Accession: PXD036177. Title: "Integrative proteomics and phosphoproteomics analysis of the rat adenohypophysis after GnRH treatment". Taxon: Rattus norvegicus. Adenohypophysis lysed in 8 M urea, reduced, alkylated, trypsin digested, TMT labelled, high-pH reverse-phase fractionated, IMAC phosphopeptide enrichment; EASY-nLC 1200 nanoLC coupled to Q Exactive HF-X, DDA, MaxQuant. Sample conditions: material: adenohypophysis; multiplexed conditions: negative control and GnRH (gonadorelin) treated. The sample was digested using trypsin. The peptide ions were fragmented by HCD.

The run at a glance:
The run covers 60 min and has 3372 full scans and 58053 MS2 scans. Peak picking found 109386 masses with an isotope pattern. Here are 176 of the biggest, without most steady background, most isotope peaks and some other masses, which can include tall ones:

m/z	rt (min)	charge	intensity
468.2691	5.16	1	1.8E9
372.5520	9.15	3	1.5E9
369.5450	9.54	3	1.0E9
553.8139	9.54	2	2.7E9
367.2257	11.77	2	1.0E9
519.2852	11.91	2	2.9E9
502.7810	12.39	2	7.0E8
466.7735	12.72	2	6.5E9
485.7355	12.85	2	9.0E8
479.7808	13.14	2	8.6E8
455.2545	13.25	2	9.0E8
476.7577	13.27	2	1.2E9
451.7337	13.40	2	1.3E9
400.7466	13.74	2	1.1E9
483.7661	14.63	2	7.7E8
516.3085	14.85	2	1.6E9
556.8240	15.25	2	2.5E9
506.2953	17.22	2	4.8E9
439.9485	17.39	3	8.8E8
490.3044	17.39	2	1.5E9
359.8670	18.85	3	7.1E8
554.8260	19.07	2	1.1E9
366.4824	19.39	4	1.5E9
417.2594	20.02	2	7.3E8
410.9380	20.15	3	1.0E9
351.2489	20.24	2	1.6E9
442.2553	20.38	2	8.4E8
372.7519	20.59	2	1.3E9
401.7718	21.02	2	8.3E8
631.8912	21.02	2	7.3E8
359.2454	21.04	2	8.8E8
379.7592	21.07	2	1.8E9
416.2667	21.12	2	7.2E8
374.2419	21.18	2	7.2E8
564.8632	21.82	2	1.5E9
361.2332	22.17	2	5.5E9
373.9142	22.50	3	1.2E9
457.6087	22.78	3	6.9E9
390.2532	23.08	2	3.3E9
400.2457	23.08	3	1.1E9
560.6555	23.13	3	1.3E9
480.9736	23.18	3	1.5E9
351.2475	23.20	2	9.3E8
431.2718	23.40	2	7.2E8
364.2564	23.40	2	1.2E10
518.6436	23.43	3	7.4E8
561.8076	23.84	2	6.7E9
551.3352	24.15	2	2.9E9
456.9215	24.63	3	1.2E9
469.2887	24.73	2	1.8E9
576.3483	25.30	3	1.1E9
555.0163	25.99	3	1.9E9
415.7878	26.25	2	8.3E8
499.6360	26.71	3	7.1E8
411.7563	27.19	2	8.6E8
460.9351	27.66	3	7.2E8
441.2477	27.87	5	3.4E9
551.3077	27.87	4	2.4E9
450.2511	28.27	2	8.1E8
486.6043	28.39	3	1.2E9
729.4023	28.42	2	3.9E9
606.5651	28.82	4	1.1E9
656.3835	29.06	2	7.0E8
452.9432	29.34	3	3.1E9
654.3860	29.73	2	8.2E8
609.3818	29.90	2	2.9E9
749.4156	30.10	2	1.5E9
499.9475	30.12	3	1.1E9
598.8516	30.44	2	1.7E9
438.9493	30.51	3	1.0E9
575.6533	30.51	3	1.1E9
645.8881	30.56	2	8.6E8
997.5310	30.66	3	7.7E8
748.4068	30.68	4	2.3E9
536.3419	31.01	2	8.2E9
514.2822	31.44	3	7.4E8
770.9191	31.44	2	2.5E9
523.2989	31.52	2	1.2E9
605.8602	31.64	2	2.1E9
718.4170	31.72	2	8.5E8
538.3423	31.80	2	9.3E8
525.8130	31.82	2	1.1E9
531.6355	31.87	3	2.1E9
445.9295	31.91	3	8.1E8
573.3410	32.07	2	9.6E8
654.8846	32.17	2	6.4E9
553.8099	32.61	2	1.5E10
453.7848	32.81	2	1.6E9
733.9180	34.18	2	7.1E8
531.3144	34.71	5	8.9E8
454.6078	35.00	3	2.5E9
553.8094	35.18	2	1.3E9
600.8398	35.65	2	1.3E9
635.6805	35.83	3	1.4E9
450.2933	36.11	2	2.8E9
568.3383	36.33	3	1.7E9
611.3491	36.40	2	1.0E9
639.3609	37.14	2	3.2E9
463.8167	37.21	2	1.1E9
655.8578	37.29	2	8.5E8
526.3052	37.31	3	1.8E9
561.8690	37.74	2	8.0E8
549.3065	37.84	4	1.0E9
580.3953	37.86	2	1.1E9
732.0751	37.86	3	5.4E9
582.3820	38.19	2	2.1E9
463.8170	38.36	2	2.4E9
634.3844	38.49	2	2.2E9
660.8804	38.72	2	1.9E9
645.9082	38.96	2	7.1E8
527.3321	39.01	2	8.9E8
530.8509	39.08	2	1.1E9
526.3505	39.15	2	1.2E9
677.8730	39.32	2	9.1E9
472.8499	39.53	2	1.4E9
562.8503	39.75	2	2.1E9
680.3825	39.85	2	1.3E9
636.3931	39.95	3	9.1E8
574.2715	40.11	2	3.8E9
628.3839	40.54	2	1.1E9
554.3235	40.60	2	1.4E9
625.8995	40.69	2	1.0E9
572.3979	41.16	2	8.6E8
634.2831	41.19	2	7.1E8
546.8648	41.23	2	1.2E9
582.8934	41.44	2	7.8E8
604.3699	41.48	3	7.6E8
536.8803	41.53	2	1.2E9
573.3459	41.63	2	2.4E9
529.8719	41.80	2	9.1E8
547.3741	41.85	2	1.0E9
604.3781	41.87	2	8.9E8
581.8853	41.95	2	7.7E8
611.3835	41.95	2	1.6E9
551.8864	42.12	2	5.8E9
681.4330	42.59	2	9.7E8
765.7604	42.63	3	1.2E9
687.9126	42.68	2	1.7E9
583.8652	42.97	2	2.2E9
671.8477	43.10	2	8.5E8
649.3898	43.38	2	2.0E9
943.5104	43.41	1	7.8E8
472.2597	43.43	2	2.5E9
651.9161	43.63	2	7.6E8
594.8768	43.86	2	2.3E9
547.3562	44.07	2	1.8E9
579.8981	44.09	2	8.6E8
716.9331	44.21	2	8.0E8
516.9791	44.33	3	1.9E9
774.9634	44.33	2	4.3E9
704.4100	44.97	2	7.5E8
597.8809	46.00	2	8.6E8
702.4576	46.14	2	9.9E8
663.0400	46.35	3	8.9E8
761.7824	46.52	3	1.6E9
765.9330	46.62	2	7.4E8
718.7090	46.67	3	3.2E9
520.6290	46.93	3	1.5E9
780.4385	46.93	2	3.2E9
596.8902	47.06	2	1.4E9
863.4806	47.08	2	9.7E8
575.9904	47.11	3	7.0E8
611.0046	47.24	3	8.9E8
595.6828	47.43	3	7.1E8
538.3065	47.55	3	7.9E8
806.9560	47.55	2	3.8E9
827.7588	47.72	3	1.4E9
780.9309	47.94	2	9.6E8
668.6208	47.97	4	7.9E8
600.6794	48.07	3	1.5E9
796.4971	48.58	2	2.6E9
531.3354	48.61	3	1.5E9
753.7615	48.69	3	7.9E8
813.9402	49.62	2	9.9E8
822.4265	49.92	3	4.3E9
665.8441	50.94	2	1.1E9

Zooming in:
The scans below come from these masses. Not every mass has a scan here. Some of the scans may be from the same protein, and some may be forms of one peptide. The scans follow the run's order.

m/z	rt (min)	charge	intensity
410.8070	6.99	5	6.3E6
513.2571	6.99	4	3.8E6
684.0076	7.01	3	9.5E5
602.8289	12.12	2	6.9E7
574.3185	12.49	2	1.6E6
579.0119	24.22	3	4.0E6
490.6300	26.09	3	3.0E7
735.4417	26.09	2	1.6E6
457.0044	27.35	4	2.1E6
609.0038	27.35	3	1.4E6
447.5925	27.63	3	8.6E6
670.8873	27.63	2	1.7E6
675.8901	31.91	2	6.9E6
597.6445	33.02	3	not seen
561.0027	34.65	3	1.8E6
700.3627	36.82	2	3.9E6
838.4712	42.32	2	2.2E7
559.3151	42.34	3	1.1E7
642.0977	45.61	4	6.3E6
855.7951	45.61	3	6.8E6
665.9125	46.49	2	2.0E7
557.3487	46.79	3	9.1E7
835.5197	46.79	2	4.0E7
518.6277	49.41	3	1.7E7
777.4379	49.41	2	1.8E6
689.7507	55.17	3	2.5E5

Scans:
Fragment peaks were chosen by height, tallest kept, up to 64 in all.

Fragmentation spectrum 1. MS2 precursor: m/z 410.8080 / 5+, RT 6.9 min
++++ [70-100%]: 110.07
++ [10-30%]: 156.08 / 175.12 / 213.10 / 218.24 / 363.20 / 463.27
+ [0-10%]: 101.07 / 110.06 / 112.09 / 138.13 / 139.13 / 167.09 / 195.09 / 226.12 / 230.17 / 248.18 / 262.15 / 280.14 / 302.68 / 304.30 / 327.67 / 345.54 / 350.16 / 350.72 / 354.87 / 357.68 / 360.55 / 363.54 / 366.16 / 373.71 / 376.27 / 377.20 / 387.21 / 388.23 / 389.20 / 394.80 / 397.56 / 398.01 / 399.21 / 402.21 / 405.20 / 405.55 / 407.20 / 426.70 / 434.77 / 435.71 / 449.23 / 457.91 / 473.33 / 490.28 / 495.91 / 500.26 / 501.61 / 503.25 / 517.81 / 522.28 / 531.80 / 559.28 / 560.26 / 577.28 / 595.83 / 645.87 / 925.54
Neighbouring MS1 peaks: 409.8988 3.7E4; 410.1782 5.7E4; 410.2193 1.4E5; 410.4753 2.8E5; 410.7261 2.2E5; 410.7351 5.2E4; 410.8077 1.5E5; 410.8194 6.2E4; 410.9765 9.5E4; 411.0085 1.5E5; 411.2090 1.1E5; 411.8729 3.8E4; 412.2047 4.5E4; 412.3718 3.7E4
Ion assignments: [(101.07, "immonium Q"), (110.07, "immonium H"), (112.09, "immonium R-17"), (175.12, "y1"), (230.17, "tag ion"), (262.15, "y2"), (327.67, "y6^2+"), (363.20, "y3"), (377.20, "b1"), (398.01, "precursor-64^5+"), (407.20, "precursor-18^5+"), (426.70, "y8-18^2+"), (435.71, "y8^2+"), (500.26, "y4"), (522.28, "b7^2+")]
Shortlist: {"[+229.1629]-M[+15.9949]AVRPQDHSEGPHTSR": 0.99}

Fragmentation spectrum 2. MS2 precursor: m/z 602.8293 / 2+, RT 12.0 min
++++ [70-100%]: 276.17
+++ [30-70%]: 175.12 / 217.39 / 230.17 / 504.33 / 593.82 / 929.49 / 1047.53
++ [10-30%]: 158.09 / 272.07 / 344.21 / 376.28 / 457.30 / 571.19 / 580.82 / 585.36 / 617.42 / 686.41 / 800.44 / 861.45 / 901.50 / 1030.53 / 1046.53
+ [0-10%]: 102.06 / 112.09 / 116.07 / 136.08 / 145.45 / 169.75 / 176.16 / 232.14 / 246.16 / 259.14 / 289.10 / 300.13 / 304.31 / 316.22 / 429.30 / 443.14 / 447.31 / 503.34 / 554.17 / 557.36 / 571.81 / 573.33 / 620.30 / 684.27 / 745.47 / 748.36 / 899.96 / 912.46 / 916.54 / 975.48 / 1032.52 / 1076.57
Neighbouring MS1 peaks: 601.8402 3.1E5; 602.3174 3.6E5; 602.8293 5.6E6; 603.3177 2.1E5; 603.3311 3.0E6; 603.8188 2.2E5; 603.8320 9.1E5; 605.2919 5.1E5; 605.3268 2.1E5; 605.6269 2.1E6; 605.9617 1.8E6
Ion assignments: [(102.06, "immonium E"), (112.09, "immonium R-17"), (158.09, "y1-17"), (175.12, "y1"), (230.17, "tag ion"), (259.14, "y2-17"), (276.17, "y2"), (316.22, "a1"), (344.21, "b1"), (429.30, "a2"), (457.30, "b2"), (557.36, "a3"), (585.36, "b3"), (593.82, "precursor-18^2+"), (620.30, "y5"), (686.41, "b4"), (748.36, "y6"), (800.44, "b5"), (861.45, "y7"), (901.50, "a6"), (912.46, "b6-17"), (929.49, "b6"), (1030.53, "b7")]
Shortlist: {"[+229.1629]-NLQTNETR": 0.99}

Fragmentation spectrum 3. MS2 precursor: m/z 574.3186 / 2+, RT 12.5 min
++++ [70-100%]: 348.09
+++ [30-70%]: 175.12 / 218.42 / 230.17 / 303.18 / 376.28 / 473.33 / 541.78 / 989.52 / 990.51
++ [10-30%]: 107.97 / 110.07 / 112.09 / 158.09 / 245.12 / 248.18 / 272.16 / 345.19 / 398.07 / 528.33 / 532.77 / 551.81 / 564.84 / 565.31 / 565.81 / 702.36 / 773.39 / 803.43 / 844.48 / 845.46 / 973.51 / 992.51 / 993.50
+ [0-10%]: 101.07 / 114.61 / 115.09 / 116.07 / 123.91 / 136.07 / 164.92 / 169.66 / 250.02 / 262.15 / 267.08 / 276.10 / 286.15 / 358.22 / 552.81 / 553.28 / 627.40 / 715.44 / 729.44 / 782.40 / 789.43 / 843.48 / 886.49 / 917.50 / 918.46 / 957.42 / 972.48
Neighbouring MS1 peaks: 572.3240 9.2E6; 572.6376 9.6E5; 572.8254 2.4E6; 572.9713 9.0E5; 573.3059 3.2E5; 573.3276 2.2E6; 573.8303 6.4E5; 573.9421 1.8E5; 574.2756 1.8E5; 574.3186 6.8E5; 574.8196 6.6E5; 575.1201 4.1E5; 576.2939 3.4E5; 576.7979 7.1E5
Ion assignments: [(101.07, "immonium Q"), (112.09, "immonium R-17"), (158.09, "y1-17"), (175.12, "y1"), (230.17, "tag ion"), (245.12, "y2-17"), (262.15, "y2"), (272.16, "internal ALS"), (345.19, "b1"), (565.31, "precursor-18^2+"), (565.81, "precursor-17^2+"), (702.36, "b4"), (773.39, "b5"), (803.43, "y7"), (886.49, "b6"), (973.51, "b7")]
Shortlist: {"[+229.1629]-DTQQALSR": 0.95}

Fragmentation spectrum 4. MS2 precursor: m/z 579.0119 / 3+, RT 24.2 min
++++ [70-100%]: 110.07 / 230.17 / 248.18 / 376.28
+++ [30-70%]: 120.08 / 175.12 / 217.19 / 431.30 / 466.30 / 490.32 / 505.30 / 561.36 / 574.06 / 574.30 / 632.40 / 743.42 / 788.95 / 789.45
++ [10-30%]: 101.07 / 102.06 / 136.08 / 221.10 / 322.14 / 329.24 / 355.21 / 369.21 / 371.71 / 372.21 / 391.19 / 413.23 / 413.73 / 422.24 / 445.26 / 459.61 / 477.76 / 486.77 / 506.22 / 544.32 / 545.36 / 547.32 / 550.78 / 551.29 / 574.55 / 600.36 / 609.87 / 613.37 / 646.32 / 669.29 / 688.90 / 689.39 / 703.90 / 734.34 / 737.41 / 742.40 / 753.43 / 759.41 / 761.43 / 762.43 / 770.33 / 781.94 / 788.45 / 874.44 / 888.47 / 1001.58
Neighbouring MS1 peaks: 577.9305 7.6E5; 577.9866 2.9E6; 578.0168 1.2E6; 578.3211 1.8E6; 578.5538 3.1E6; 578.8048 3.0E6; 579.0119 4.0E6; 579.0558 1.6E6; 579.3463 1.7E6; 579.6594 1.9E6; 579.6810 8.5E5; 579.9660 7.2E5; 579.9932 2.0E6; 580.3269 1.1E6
Ion assignments: [(101.07, "immonium Q"), (230.17, "tag ion"), (329.24, "b1"), (376.28, "y1"), (431.30, "y3^2+"), (545.36, "y5^2+"), (646.32, "b4"), (703.90, "y8^2+"), (759.41, "b5"), (874.44, "b6")]
Shortlist: {"[+229.1629]-VDSDIDK[+229.1629]QK[+229.1629]": 0.90}

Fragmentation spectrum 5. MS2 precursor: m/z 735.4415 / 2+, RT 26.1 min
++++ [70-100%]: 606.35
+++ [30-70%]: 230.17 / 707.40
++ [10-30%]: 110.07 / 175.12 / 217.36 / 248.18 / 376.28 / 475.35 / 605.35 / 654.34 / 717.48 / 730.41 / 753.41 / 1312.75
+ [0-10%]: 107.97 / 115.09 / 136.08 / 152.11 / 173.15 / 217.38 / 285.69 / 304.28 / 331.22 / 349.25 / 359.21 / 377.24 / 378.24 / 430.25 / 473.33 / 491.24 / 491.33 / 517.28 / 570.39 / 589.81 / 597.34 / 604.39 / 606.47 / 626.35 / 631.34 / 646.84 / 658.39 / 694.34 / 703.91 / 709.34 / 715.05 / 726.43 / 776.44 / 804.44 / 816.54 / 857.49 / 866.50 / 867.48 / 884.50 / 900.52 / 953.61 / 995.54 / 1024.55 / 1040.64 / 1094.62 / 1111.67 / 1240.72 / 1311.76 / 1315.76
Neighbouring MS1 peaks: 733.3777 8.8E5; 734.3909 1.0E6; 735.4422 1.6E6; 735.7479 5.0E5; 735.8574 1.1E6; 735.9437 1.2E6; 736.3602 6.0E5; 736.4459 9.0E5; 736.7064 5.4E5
Ion assignments: [(110.07, "immonium H"), (230.17, "tag ion"), (331.22, "a1"), (359.21, "b1"), (376.28, "y1"), (430.25, "b2"), (475.35, "y2"), (517.28, "b3"), (604.39, "y3"), (626.35, "a4"), (654.34, "b4"), (717.48, "y4"), (726.43, "precursor-18^2+"), (753.41, "b5"), (816.54, "y5"), (866.50, "b6"), (953.61, "y6"), (995.54, "b7"), (1040.64, "y7"), (1094.62, "b8"), (1111.67, "y8")]
Shortlist: {"[+229.1629]-EASHVLEVK[+229.1629]": 0.99}

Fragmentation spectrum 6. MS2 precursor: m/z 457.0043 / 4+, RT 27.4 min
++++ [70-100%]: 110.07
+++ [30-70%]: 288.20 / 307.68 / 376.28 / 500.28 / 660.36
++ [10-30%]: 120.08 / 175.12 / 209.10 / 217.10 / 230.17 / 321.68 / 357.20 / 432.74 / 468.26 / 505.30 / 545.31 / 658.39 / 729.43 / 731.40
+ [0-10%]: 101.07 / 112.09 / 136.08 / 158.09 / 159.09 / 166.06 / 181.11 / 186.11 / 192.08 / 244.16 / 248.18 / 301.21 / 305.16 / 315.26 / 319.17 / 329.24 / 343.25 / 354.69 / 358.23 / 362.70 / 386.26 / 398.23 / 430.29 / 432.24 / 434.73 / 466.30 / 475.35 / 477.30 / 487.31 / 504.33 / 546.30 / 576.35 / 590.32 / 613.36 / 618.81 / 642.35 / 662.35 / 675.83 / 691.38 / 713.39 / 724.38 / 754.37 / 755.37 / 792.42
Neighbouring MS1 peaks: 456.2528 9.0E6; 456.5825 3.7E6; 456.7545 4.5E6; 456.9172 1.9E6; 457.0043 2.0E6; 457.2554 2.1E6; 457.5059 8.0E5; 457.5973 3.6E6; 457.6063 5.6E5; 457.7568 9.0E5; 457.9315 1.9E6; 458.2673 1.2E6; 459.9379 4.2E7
Ion assignments: [(110.07, "immonium H"), (120.08, "immonium F"), (159.09, "immonium W"), (230.17, "tag ion"), (329.24, "b1"), (376.28, "y1"), (432.74, "b5^2+"), (468.26, "b6^2+"), (475.35, "y2"), (613.36, "b3"), (618.81, "b8^2+"), (675.83, "b9^2+")]
Shortlist: {"[+229.1629]-VFHHNAWDNVK[+229.1629]": 0.98}
Further peaks fit a co-eluting peptide: [+229.1629]-QFHAILQER (3+, m/z 457.60): y1 175.12, b2 505.30, y4 545.31, b3 642.35, y5 658.39, b4 713.39, y6 729.43

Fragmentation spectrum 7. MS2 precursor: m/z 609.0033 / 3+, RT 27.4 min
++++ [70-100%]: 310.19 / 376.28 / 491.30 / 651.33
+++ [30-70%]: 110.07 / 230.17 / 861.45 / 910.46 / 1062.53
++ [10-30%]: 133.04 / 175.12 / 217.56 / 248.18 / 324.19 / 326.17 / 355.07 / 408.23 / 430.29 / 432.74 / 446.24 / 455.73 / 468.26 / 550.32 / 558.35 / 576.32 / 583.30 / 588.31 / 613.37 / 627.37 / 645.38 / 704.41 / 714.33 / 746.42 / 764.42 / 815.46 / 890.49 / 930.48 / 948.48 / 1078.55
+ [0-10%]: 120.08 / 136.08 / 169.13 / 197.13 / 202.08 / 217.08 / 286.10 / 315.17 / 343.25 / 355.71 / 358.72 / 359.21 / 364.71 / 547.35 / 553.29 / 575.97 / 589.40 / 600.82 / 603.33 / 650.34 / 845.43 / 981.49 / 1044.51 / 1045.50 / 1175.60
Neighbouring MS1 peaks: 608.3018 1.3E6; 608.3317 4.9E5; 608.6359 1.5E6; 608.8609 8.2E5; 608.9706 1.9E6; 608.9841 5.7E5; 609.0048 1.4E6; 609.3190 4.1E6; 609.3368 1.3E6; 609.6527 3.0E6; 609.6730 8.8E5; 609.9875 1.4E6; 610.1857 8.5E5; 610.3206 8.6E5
The same neutral mass as scan 6, at another charge and at about the same time. Recurring here: that scan's b3, b5^2+, b6^2+ and y1.
Ion assignments: [(110.07, "immonium H"), (120.08, "immonium F"), (230.17, "tag ion"), (376.28, "y1"), (432.74, "b5^2+"), (468.26, "b6^2+"), (589.40, "y3"), (603.33, "precursor-17^3+"), (613.37, "b3"), (704.41, "y4"), (890.49, "y5")]
Shortlist: {"[+229.1629]-VFHHNAWDNVK[+229.1629]": 0.99}
Further peaks fit a co-eluting peptide: [+229.1629]-LSQSTDSNLC[+57.0215]DK[+229.1629] (3+, m/z 609.32): b2 430.29, y2 491.30, b3 558.35, b4 645.38, y3 651.33, b5 746.42, y4 764.42, b6 861.45, b7 948.48, b8 1062.53

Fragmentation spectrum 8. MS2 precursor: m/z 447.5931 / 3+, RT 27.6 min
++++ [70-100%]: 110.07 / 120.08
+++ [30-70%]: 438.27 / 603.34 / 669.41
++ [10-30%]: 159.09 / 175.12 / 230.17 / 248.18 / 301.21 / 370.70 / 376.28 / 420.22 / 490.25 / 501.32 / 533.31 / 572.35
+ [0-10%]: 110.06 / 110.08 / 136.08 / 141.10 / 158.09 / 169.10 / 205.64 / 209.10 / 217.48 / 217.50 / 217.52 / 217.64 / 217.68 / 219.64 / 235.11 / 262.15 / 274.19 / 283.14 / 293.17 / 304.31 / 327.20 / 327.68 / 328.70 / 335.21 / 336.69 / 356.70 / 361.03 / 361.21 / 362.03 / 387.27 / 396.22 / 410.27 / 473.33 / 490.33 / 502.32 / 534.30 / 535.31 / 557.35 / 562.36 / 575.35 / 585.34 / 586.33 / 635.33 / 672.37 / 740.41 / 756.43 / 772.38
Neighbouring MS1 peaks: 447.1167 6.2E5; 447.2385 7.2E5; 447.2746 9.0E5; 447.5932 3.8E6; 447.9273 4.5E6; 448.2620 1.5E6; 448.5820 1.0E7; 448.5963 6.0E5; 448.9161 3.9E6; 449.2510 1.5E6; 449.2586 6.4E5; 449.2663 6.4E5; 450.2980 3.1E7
Ion assignments: [(110.07, "immonium H"), (120.08, "immonium F"), (141.10, "internal PA-28"), (158.09, "y1-17"), (169.10, "internal PA"), (175.12, "y1"), (219.64, "b2^2+"), (230.17, "tag ion"), (235.11, "internal FS"), (274.19, "y2"), (283.14, "internal PAN"), (293.17, "b3^2+"), (301.21, "b1"), (327.20, "internal NIV"), (327.68, "b4-18^2+"), (335.21, "y6^2+"), (336.69, "b4^2+"), (387.27, "y3"), (396.22, "internal PANI"), (410.27, "a2"), (438.27, "b2"), (501.32, "y4"), (534.30, "b8^2+"), (572.35, "y5"), (585.34, "b3"), (669.41, "y6"), (672.37, "b4"), (756.43, "y7")]
Shortlist: {"[+229.1629]-AHFSPANIVR": 0.99}

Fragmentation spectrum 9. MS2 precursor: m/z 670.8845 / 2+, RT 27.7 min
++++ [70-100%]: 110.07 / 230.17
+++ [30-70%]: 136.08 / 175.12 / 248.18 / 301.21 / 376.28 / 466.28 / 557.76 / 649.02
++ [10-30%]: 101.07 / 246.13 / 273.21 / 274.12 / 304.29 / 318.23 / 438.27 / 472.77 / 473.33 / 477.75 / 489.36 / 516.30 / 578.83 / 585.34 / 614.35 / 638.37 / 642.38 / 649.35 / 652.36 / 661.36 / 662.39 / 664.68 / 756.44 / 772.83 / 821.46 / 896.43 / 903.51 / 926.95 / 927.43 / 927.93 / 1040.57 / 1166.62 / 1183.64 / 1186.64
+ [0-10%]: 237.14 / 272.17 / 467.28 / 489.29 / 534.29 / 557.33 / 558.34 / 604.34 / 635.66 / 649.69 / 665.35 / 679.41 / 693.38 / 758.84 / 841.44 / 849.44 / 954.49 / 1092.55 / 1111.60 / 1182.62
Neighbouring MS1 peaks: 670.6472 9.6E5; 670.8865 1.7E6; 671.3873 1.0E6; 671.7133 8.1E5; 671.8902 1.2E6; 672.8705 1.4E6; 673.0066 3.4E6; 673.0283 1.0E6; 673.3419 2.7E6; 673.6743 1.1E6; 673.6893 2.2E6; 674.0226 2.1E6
Same neutral mass as scan 8, at another charge and at about the same time. The peaks in common include scan 8's b1, b2, b3, b8^2+, y1 and y7.
Ion assignments: [(110.07, "immonium H"), (175.12, "y1"), (230.17, "tag ion"), (273.21, "a1"), (301.21, "b1"), (438.27, "b2"), (477.75, "b7^2+"), (534.29, "b8^2+"), (585.34, "b3"), (756.44, "y7"), (903.51, "y8"), (1040.57, "y9")]
Shortlist: {"[+229.1629]-AHFSPANIVR": 0.98}

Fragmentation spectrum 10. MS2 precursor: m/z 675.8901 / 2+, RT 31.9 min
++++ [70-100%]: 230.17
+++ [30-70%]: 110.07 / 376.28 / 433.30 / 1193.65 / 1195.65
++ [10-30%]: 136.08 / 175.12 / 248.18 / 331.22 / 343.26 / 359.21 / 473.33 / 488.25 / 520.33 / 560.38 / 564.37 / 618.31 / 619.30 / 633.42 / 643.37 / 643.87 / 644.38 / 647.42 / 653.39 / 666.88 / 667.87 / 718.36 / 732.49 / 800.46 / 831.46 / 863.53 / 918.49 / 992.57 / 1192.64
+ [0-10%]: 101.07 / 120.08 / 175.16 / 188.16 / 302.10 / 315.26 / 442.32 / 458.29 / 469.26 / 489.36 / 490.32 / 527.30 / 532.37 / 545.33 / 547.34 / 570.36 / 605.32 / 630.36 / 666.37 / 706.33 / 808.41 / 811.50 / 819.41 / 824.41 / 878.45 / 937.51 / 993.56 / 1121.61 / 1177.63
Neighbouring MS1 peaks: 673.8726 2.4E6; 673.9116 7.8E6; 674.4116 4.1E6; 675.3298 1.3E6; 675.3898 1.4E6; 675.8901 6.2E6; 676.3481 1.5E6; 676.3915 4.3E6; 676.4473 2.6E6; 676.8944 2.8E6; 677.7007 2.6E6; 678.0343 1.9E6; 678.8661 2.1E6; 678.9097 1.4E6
Ion assignments: [(230.17, "tag ion"), (331.22, "a1"), (359.21, "b1"), (376.28, "y1"), (433.30, "y2"), (488.25, "b2"), (520.33, "y3"), (619.30, "b3"), (633.42, "y4"), (666.88, "precursor-18^2+"), (718.36, "b4"), (732.49, "y5"), (831.46, "b5"), (863.53, "y6"), (918.49, "b6"), (992.57, "y7")]
Shortlist: {"[+229.1629]-EEMVLSGK[+229.1629]": 0.99}

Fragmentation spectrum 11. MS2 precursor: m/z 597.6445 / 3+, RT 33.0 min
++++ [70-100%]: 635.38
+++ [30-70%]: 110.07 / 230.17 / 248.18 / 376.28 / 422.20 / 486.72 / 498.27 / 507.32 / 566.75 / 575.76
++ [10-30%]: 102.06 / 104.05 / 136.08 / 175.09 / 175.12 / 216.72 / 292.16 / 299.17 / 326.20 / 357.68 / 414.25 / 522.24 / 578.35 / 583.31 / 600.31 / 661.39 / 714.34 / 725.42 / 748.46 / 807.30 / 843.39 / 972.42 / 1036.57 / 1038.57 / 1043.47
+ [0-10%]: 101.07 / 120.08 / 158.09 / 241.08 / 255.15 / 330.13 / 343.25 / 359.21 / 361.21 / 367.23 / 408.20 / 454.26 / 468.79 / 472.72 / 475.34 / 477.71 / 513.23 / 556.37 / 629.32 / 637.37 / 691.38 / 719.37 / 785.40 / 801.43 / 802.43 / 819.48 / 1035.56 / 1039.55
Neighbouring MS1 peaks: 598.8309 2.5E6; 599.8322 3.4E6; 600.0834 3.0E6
Ion assignments: [(102.06, "immonium E"), (104.05, "immonium M"), (110.07, "immonium H"), (230.17, "tag ion"), (292.16, "b3^2+"), (330.13, "internal EEA"), (357.68, "b4^2+"), (367.23, "b1"), (376.28, "y1"), (422.20, "b5^2+"), (454.26, "b2"), (477.71, "b6-18^2+"), (486.72, "b6^2+"), (507.32, "y2"), (513.23, "b7-18^2+"), (522.24, "b7^2+"), (578.35, "y3"), (583.31, "b3"), (635.38, "y4"), (714.34, "b4"), (748.46, "y5"), (843.39, "b5"), (972.42, "b6"), (1043.47, "b7")]
Shortlist: {"[+229.1629]-HSEMEEAIGAMK[+229.1629]": 0.99}

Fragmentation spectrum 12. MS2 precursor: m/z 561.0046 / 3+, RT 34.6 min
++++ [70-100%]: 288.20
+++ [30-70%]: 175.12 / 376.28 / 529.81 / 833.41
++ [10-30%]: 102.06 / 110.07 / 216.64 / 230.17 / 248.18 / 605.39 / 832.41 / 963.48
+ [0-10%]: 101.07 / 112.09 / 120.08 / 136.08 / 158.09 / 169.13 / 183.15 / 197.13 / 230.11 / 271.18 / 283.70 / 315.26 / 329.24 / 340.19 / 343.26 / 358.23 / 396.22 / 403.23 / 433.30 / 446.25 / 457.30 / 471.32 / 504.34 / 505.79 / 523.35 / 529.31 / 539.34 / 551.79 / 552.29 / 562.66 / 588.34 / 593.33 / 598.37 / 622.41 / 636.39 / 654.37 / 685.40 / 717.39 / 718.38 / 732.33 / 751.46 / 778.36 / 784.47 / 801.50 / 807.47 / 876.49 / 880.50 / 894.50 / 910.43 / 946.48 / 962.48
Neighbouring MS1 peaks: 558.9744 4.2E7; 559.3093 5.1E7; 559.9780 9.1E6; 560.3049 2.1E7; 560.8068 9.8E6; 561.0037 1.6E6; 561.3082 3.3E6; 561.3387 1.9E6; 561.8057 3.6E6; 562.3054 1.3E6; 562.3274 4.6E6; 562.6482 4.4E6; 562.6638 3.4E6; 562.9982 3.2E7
Ion assignments: [(101.07, "immonium Q"), (102.06, "immonium E"), (230.17, "tag ion"), (329.24, "b1"), (376.28, "y1"), (504.34, "y2"), (523.35, "b3"), (605.39, "y3"), (622.41, "b4"), (751.46, "b5"), (784.47, "y5-17"), (801.50, "y5"), (880.50, "b6")]
Shortlist: {"[+229.1629]-VPPVEEPVTQK[+229.1629]": 0.90}

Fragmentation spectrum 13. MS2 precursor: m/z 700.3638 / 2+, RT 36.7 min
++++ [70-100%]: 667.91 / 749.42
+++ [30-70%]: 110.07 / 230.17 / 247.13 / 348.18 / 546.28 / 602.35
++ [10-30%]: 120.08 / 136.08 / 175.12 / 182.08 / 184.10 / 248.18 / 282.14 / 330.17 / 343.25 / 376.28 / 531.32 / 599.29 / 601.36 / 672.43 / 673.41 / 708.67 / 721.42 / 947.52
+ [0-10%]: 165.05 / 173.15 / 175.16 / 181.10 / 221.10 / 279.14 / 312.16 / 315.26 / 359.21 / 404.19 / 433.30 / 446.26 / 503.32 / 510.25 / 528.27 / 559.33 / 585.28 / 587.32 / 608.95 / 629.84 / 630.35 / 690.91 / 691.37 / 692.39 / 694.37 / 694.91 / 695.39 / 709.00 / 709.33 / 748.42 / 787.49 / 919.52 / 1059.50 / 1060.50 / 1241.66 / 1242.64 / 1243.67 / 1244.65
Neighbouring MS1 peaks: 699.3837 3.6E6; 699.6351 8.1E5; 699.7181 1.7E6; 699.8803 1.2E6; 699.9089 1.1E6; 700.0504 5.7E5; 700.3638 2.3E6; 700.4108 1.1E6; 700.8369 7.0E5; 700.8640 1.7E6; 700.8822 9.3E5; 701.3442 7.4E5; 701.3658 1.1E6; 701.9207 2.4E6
Ion assignments: no ion series assigned
Shortlist: unknown

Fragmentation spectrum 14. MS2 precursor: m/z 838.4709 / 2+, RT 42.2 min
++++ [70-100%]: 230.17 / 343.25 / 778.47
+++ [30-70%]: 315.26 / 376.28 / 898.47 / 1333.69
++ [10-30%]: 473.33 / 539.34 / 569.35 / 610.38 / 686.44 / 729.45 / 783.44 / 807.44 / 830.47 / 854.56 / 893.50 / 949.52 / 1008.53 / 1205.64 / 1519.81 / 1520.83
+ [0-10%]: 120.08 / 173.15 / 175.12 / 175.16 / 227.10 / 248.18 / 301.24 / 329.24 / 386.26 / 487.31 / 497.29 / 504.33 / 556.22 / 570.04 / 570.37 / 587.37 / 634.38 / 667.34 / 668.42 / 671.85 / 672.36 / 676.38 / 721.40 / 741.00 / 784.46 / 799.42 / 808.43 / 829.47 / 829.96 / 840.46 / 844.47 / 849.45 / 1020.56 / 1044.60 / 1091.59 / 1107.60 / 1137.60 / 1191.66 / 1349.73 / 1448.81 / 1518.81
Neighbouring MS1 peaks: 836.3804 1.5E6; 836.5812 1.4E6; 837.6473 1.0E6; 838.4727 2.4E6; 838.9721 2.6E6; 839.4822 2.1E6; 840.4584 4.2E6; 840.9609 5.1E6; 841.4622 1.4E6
Ion assignments: [(227.10, "internal PE"), (230.17, "tag ion"), (315.26, "a1"), (343.25, "b1"), (376.28, "y1"), (539.34, "y2"), (556.22, "internal PEVDD"), (569.35, "b3"), (610.38, "y3"), (667.34, "y10^2+"), (668.42, "b4"), (778.47, "y5"), (783.44, "b5"), (829.47, "precursor-18^2+"), (829.96, "precursor-17^2+"), (830.47, "precursor-17^2+ isotope"), (893.50, "y6"), (898.47, "b6"), (1008.53, "y7"), (1107.60, "y8"), (1137.60, "b9"), (1333.69, "y10")]
Shortlist: {"[+229.1629]-LPEVDDPAAYK[+229.1629]": 0.99}

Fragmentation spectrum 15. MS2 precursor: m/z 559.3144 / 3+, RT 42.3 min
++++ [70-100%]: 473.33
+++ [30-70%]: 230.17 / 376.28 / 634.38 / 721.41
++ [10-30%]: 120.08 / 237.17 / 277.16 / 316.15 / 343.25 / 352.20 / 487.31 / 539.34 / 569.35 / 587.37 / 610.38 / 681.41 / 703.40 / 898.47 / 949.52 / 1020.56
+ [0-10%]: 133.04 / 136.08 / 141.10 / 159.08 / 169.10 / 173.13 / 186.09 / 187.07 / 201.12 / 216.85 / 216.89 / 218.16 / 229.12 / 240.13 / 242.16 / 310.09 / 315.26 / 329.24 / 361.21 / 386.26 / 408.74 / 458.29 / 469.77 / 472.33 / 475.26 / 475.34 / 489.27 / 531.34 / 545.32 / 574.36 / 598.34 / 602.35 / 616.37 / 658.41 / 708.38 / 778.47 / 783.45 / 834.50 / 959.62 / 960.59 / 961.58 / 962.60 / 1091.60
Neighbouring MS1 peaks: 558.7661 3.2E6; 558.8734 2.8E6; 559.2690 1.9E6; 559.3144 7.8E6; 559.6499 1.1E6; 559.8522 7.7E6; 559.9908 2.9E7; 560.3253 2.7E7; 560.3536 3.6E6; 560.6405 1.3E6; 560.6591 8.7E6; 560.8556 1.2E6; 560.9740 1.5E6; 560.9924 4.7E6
Same neutral mass as scan 14, in a different charge state and at about the same time. Recurring here: that scan's b1, b3, b5, b6, y1, y2, y3 and y5.
Ion assignments: [(136.08, "immonium Y"), (230.17, "tag ion"), (240.13, "internal PAA"), (315.26, "a1"), (343.25, "b1"), (376.28, "y1"), (539.34, "y2"), (569.35, "b3"), (610.38, "y3"), (681.41, "y4"), (778.47, "y5"), (783.45, "b5"), (898.47, "b6")]
Shortlist: {"[+229.1629]-LPEVDDPAAYK[+229.1629]": 0.99}
Further peaks fit a co-eluting peptide: [+229.1629]-VGTFSLDAANPK[+229.1629] (3+, m/z 559.99): b2 386.26, y2 473.33, b3 487.31, y3 587.37, b4 634.38, y4 658.41, b5 721.41, b6 834.50, b7 949.52, b8 1020.56, b9 1091.60

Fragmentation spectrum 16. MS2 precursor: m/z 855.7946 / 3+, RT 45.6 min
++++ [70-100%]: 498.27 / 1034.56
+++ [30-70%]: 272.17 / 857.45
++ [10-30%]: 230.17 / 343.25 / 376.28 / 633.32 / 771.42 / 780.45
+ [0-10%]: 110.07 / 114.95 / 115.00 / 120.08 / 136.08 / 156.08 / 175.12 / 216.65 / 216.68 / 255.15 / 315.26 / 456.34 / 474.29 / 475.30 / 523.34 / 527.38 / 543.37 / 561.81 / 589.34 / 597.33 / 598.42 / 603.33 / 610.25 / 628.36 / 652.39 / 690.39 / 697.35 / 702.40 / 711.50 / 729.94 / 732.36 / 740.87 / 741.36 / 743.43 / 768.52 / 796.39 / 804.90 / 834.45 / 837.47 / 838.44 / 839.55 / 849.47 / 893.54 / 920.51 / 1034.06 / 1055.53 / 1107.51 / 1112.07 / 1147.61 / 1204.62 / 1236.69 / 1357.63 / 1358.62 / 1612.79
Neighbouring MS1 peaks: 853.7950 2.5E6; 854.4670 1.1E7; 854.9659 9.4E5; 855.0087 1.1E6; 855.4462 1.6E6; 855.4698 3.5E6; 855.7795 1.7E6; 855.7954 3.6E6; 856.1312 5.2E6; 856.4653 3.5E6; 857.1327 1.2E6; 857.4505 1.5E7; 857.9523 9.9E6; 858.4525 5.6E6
Ion assignments: [(136.08, "immonium Y"), (175.12, "y1"), (230.17, "tag ion"), (255.15, "y2-17"), (272.17, "y2"), (315.26, "a1"), (343.25, "b1"), (456.34, "b2"), (498.27, "y4"), (527.38, "b3"), (598.42, "b4"), (610.25, "internal PPGEND"), (711.50, "b5"), (729.94, "b12^2+"), (768.52, "b6"), (839.55, "b7"), (1034.56, "b18^2+"), (1055.53, "y20^2+"), (1107.51, "y10"), (1112.07, "y21^2+"), (1147.61, "b20^2+")]
Shortlist: {"[+229.1629]-LIAALGAYTAQRPPGENDPEPR": 0.99}

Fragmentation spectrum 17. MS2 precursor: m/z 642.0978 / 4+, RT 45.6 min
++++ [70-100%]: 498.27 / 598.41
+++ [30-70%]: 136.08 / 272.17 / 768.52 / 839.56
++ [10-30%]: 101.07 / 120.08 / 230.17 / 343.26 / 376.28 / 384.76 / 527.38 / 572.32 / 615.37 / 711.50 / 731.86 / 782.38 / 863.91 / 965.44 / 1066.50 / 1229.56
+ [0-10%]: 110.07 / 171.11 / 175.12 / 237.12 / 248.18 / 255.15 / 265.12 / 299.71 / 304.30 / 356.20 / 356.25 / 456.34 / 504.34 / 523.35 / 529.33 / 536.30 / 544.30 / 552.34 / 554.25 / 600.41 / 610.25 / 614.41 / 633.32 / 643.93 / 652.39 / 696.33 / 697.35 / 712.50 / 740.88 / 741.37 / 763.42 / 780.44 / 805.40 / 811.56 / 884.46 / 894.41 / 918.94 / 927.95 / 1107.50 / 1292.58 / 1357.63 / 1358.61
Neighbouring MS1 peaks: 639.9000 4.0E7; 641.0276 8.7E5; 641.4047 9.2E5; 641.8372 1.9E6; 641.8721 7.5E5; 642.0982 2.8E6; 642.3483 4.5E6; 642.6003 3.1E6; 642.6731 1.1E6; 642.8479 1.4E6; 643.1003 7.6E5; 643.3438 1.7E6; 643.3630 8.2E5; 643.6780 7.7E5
Same neutral mass as scan 16, in a different charge state and at about the same time. The peaks in common include scan 16's b4, b5, b6, b7, y1, y2, y4 and y10.
Ion assignments: [(101.07, "immonium Q"), (136.08, "immonium Y"), (171.11, "internal LG"), (175.12, "y1"), (230.17, "tag ion"), (237.12, "internal YT-28"), (255.15, "y2-17"), (265.12, "internal YT"), (272.17, "y2"), (343.26, "b1"), (356.20, "internal AQR"), (456.34, "b2"), (498.27, "y4"), (527.38, "b3"), (554.25, "y10^2+"), (598.41, "b4"), (610.25, "internal PPGEND"), (711.50, "b5"), (731.86, "y13^2+"), (768.52, "b6"), (782.38, "y14^2+"), (811.56, "a7"), (839.56, "b7"), (863.91, "y15^2+"), (918.94, "y17-18^2+"), (927.95, "y17^2+"), (1107.50, "y10")]
Shortlist: {"[+229.1629]-LIAALGAYTAQRPPGENDPEPR": 0.99}

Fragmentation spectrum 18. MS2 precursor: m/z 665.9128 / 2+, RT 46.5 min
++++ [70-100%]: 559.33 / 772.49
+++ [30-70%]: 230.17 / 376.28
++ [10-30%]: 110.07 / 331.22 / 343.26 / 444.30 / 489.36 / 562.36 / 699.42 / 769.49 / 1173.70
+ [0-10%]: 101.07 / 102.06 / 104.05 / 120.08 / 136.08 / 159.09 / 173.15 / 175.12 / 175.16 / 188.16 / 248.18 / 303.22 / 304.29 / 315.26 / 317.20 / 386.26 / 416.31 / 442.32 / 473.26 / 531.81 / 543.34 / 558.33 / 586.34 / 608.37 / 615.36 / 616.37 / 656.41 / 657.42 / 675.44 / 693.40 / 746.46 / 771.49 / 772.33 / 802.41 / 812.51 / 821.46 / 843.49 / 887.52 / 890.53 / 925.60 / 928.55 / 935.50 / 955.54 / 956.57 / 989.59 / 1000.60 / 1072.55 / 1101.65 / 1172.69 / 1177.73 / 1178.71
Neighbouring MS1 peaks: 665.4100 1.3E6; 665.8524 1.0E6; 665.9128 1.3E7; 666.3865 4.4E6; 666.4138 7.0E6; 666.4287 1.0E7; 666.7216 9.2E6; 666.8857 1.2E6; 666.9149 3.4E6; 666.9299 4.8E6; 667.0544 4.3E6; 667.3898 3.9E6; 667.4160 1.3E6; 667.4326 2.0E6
Ion assignments: [(159.09, "immonium W"), (230.17, "tag ion"), (303.22, "a1"), (331.22, "b1"), (376.28, "y1"), (416.31, "a2"), (444.30, "b2"), (559.33, "b3"), (562.36, "y2"), (675.44, "y3"), (772.49, "y4"), (887.52, "y5"), (955.54, "b6"), (1000.60, "y6")]
Shortlist: {"[+229.1629]-TLDPLWK[+229.1629]": 0.99}
Further peaks fit a co-eluting peptide: [+229.1629]-DQLLLLHNQLLYER (3+, m/z 666.39): y1 175.12, b2 473.26, b3 586.34, b5 812.51, y6 821.46, b6 925.60, y7 935.50, y8 1072.55

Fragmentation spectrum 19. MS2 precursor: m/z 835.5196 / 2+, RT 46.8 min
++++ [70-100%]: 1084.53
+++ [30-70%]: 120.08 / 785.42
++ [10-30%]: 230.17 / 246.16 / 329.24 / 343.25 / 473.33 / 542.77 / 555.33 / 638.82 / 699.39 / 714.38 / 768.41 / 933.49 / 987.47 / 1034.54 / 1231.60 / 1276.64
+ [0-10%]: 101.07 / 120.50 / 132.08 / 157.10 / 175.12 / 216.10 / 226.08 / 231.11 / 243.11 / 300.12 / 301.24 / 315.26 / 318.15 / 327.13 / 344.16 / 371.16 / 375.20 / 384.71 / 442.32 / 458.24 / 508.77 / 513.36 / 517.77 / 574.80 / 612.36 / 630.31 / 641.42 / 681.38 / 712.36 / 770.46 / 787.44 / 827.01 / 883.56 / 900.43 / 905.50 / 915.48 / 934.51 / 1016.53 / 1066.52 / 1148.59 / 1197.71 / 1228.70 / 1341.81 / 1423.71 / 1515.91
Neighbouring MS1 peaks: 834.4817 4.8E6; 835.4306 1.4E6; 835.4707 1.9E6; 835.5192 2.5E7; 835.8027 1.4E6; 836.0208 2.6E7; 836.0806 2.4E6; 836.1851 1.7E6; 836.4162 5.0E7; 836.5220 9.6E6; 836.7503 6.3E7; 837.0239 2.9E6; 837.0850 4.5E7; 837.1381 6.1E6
Ion assignments: [(101.07, "immonium Q"), (230.17, "tag ion"), (301.24, "a1"), (329.24, "b1"), (442.32, "b2"), (473.33, "y2"), (513.36, "b3"), (641.42, "b4"), (770.46, "b5"), (827.01, "precursor-17^2+"), (883.56, "b6"), (1197.71, "b9"), (1228.70, "y9"), (1341.81, "y10")]
Shortlist: {"[+229.1629]-VIAQELSNLPK[+229.1629]": 0.90}
Further peaks fit a co-eluting peptide: [+229.1629]-LPDGSSFTNQFPSDAPLEEAR (3+, m/z 836.42): y1 175.12, y2 246.16, y3 375.20, b3 555.33, b4 612.36, b5 699.39, y6 714.38, y7 785.42, b7 933.49, y9 987.47, b8 1034.54, y10 1084.53, b9 1148.59, y11 1231.60, b10 1276.64, b11 1423.71

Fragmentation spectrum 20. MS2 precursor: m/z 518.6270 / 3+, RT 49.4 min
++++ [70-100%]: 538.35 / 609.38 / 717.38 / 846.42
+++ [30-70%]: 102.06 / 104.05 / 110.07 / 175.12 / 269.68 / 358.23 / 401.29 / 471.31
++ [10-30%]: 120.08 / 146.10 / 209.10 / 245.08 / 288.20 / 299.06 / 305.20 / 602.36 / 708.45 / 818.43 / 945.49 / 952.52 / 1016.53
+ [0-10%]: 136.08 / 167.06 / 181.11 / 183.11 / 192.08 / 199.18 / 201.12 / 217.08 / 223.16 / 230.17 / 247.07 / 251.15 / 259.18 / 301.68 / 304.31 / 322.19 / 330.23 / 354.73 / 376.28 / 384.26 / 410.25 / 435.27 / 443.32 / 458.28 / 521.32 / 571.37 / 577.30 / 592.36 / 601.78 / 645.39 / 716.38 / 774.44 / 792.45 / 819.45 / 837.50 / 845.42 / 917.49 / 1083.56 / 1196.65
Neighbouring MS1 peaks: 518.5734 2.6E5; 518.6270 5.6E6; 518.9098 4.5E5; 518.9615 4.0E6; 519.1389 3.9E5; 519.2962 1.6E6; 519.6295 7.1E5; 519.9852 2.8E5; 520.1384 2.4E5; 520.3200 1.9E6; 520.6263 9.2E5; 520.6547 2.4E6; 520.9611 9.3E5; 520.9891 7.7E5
Ion assignments: [(102.06, "immonium E"), (104.05, "immonium M"), (110.07, "immonium H"), (175.12, "y1"), (181.11, "internal AH-28"), (209.10, "internal AH"), (217.08, "internal DE-28"), (223.16, "internal HL-28"), (230.17, "tag ion"), (245.08, "internal DE"), (247.07, "internal MD"), (251.15, "internal HL"), (269.68, "y4^2+"), (288.20, "y2"), (305.20, "y5^2+"), (322.19, "internal AHL"), (330.23, "a1"), (354.73, "y6^2+"), (358.23, "b1"), (384.26, "y3-17"), (401.29, "y3"), (410.25, "y7-18^2+"), (435.27, "internal AHLL"), (443.32, "a2"), (471.31, "b2"), (521.32, "y4-17"), (538.35, "y4"), (577.30, "b8^2+"), (592.36, "y5-17"), (602.36, "b3"), (609.38, "y5"), (708.45, "y6"), (717.38, "b4"), (818.43, "a5"), (837.50, "y7"), (846.42, "b5"), (917.49, "a6"), (945.49, "b6"), (952.52, "y8"), (1016.53, "b7"), (1083.56, "y9"), (1196.65, "y10")]
Shortlist: {"[+229.1629]-QLMDEVAHLLR": 0.99}

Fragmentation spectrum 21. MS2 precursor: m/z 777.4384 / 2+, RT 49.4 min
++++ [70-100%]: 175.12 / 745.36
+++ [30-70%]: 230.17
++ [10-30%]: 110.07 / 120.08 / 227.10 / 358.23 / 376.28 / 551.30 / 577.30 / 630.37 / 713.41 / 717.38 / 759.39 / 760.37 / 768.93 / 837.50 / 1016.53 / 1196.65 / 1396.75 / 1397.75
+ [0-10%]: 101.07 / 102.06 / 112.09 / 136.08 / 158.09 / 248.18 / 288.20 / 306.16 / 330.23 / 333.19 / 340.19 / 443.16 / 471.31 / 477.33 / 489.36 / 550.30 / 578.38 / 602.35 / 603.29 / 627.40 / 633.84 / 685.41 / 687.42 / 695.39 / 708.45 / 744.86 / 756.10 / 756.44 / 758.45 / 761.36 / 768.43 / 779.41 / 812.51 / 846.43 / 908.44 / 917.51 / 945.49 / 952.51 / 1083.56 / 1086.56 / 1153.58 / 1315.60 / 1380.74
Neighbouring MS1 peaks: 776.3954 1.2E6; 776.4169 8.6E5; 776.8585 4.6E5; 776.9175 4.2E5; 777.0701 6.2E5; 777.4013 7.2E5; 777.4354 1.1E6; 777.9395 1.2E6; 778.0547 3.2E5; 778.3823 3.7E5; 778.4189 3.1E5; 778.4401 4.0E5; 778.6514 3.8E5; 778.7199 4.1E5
The same neutral mass as scan 20, at another charge and at about the same time. The peaks in common include that scan's b7, b8^2+, y1, y2, y6, y7, y9 and y10.
Ion assignments: [(101.07, "immonium Q"), (102.06, "immonium E"), (110.07, "immonium H"), (112.09, "immonium R-17"), (158.09, "y1-17"), (175.12, "y1"), (230.17, "tag ion"), (288.20, "y2"), (330.23, "a1"), (358.23, "b1"), (471.31, "b2"), (577.30, "b8^2+"), (602.35, "b3"), (633.84, "b9^2+"), (708.45, "y6"), (717.38, "b4"), (768.43, "precursor-18^2+"), (768.93, "precursor-17^2+"), (837.50, "y7"), (846.43, "b5"), (945.49, "b6"), (1016.53, "b7"), (1083.56, "y9"), (1153.58, "b8"), (1196.65, "y10")]
Shortlist: {"[+229.1629]-QLMDEVAHLLR": 0.99}

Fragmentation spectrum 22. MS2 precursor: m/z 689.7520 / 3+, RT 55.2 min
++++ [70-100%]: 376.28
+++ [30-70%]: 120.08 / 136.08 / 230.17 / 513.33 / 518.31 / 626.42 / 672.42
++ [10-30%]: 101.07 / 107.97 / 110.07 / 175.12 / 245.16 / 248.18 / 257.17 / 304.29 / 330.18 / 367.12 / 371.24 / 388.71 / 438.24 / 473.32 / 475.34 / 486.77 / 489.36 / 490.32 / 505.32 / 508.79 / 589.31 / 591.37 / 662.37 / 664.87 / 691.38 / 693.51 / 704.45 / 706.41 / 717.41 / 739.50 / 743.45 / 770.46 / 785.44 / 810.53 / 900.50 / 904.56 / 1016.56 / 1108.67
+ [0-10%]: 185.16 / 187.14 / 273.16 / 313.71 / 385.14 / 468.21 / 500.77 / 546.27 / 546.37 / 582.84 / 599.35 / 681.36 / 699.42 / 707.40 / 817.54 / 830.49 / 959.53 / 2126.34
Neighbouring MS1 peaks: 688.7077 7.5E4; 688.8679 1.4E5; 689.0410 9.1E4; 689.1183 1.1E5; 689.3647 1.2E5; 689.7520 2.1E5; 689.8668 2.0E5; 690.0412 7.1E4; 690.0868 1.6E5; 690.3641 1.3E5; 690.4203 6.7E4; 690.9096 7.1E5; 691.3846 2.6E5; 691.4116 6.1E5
Ion assignments: [(101.07, "immonium Q"), (110.07, "immonium H"), (230.17, "tag ion"), (257.17, "y2^2+"), (313.71, "y3^2+"), (376.28, "y1"), (513.33, "y2"), (626.42, "y3"), (717.41, "b4"), (739.50, "y4"), (810.53, "y5"), (830.49, "b5"), (959.53, "b6"), (1016.56, "b7")]
Shortlist: {"[+229.1629]-W[+31.9898]VGILEGLQAILHK[+229.1629]": 0.85}

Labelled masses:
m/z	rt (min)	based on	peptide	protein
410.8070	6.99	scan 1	[+229.1629]-M[+15.9949]AVRPQDHSEGPHTSR	Ptprn2
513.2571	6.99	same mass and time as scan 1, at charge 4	[+229.1629]-M[+15.9949]AVRPQDHSEGPHTSR	Ptprn2
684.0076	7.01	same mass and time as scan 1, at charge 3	[+229.1629]-M[+15.9949]AVRPQDHSEGPHTSR	Ptprn2
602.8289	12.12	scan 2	[+229.1629]-NLQTNETR	Ptprn2
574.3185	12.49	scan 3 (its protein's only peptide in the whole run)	[+229.1629]-DTQQALSR	Dapk1 (rests on one peptide)
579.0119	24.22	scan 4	[+229.1629]-VDSDIDK[+229.1629]QK[+229.1629]	Ptprn2
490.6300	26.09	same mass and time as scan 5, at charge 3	[+229.1629]-EASHVLEVK[+229.1629]	Cdc42bpb
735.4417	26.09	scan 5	[+229.1629]-EASHVLEVK[+229.1629]	Cdc42bpb
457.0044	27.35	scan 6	[+229.1629]-VFHHNAWDNVK[+229.1629]	Mettl2
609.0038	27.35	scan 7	[+229.1629]-VFHHNAWDNVK[+229.1629]	Mettl2
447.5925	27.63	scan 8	[+229.1629]-AHFSPANIVR	Qsox1
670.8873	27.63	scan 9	[+229.1629]-AHFSPANIVR	Qsox1
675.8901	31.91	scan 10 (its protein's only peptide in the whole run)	[+229.1629]-EEMVLSGK[+229.1629]	Actr6 (rests on one peptide)
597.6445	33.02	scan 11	[+229.1629]-HSEMEEAIGAMK[+229.1629]	Cdc42bpb
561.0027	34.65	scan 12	[+229.1629]-VPPVEEPVTQK[+229.1629]	Mettl2
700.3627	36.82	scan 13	unknown	-
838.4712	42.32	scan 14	[+229.1629]-LPEVDDPAAYK[+229.1629]	Ptprn2
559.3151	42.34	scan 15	[+229.1629]-LPEVDDPAAYK[+229.1629]	Ptprn2
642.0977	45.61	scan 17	[+229.1629]-LIAALGAYTAQRPPGENDPEPR	Ptprn2
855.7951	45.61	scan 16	[+229.1629]-LIAALGAYTAQRPPGENDPEPR	Ptprn2
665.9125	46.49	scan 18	[+229.1629]-TLDPLWK[+229.1629]	Cdc42bpb
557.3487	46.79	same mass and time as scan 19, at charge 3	[+229.1629]-VIAQELSNLPK[+229.1629]	Ptprn2
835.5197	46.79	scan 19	[+229.1629]-VIAQELSNLPK[+229.1629]	Ptprn2
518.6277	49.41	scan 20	[+229.1629]-QLMDEVAHLLR	Ptprn2
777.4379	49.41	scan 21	[+229.1629]-QLMDEVAHLLR	Ptprn2
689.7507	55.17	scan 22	[+229.1629]-W[+31.9898]VGILEGLQAILHK[+229.1629]	Cdc42bpb

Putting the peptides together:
- Scans 1, 2, 4, 14, 15, 16, 17, 19, 20 and 21: 7 peptides of Receptor-type tyrosine-protein phosphatase N2 (Ptprn2, Q63475). These scans cover residues 103-113, 229-259, 368-378, 517-527, 663-678 and 883-890 of its 1004 residues.
- Scans 5, 11, 18 and 22: 4 peptides of Serine/threonine-protein kinase MRCK beta (Cdc42bpb, Q7TT49). These scans cover residues 705-713, 748-759, 858-864 and 1206-1219 of its 1713 residues.
- Scans 6, 7 and 12: 2 peptides of tRNA N(3)-cytidine methyltransferase (Mettl2, A6HJX3). These scans cover residues 31-41 and 152-162 of its 385 residues.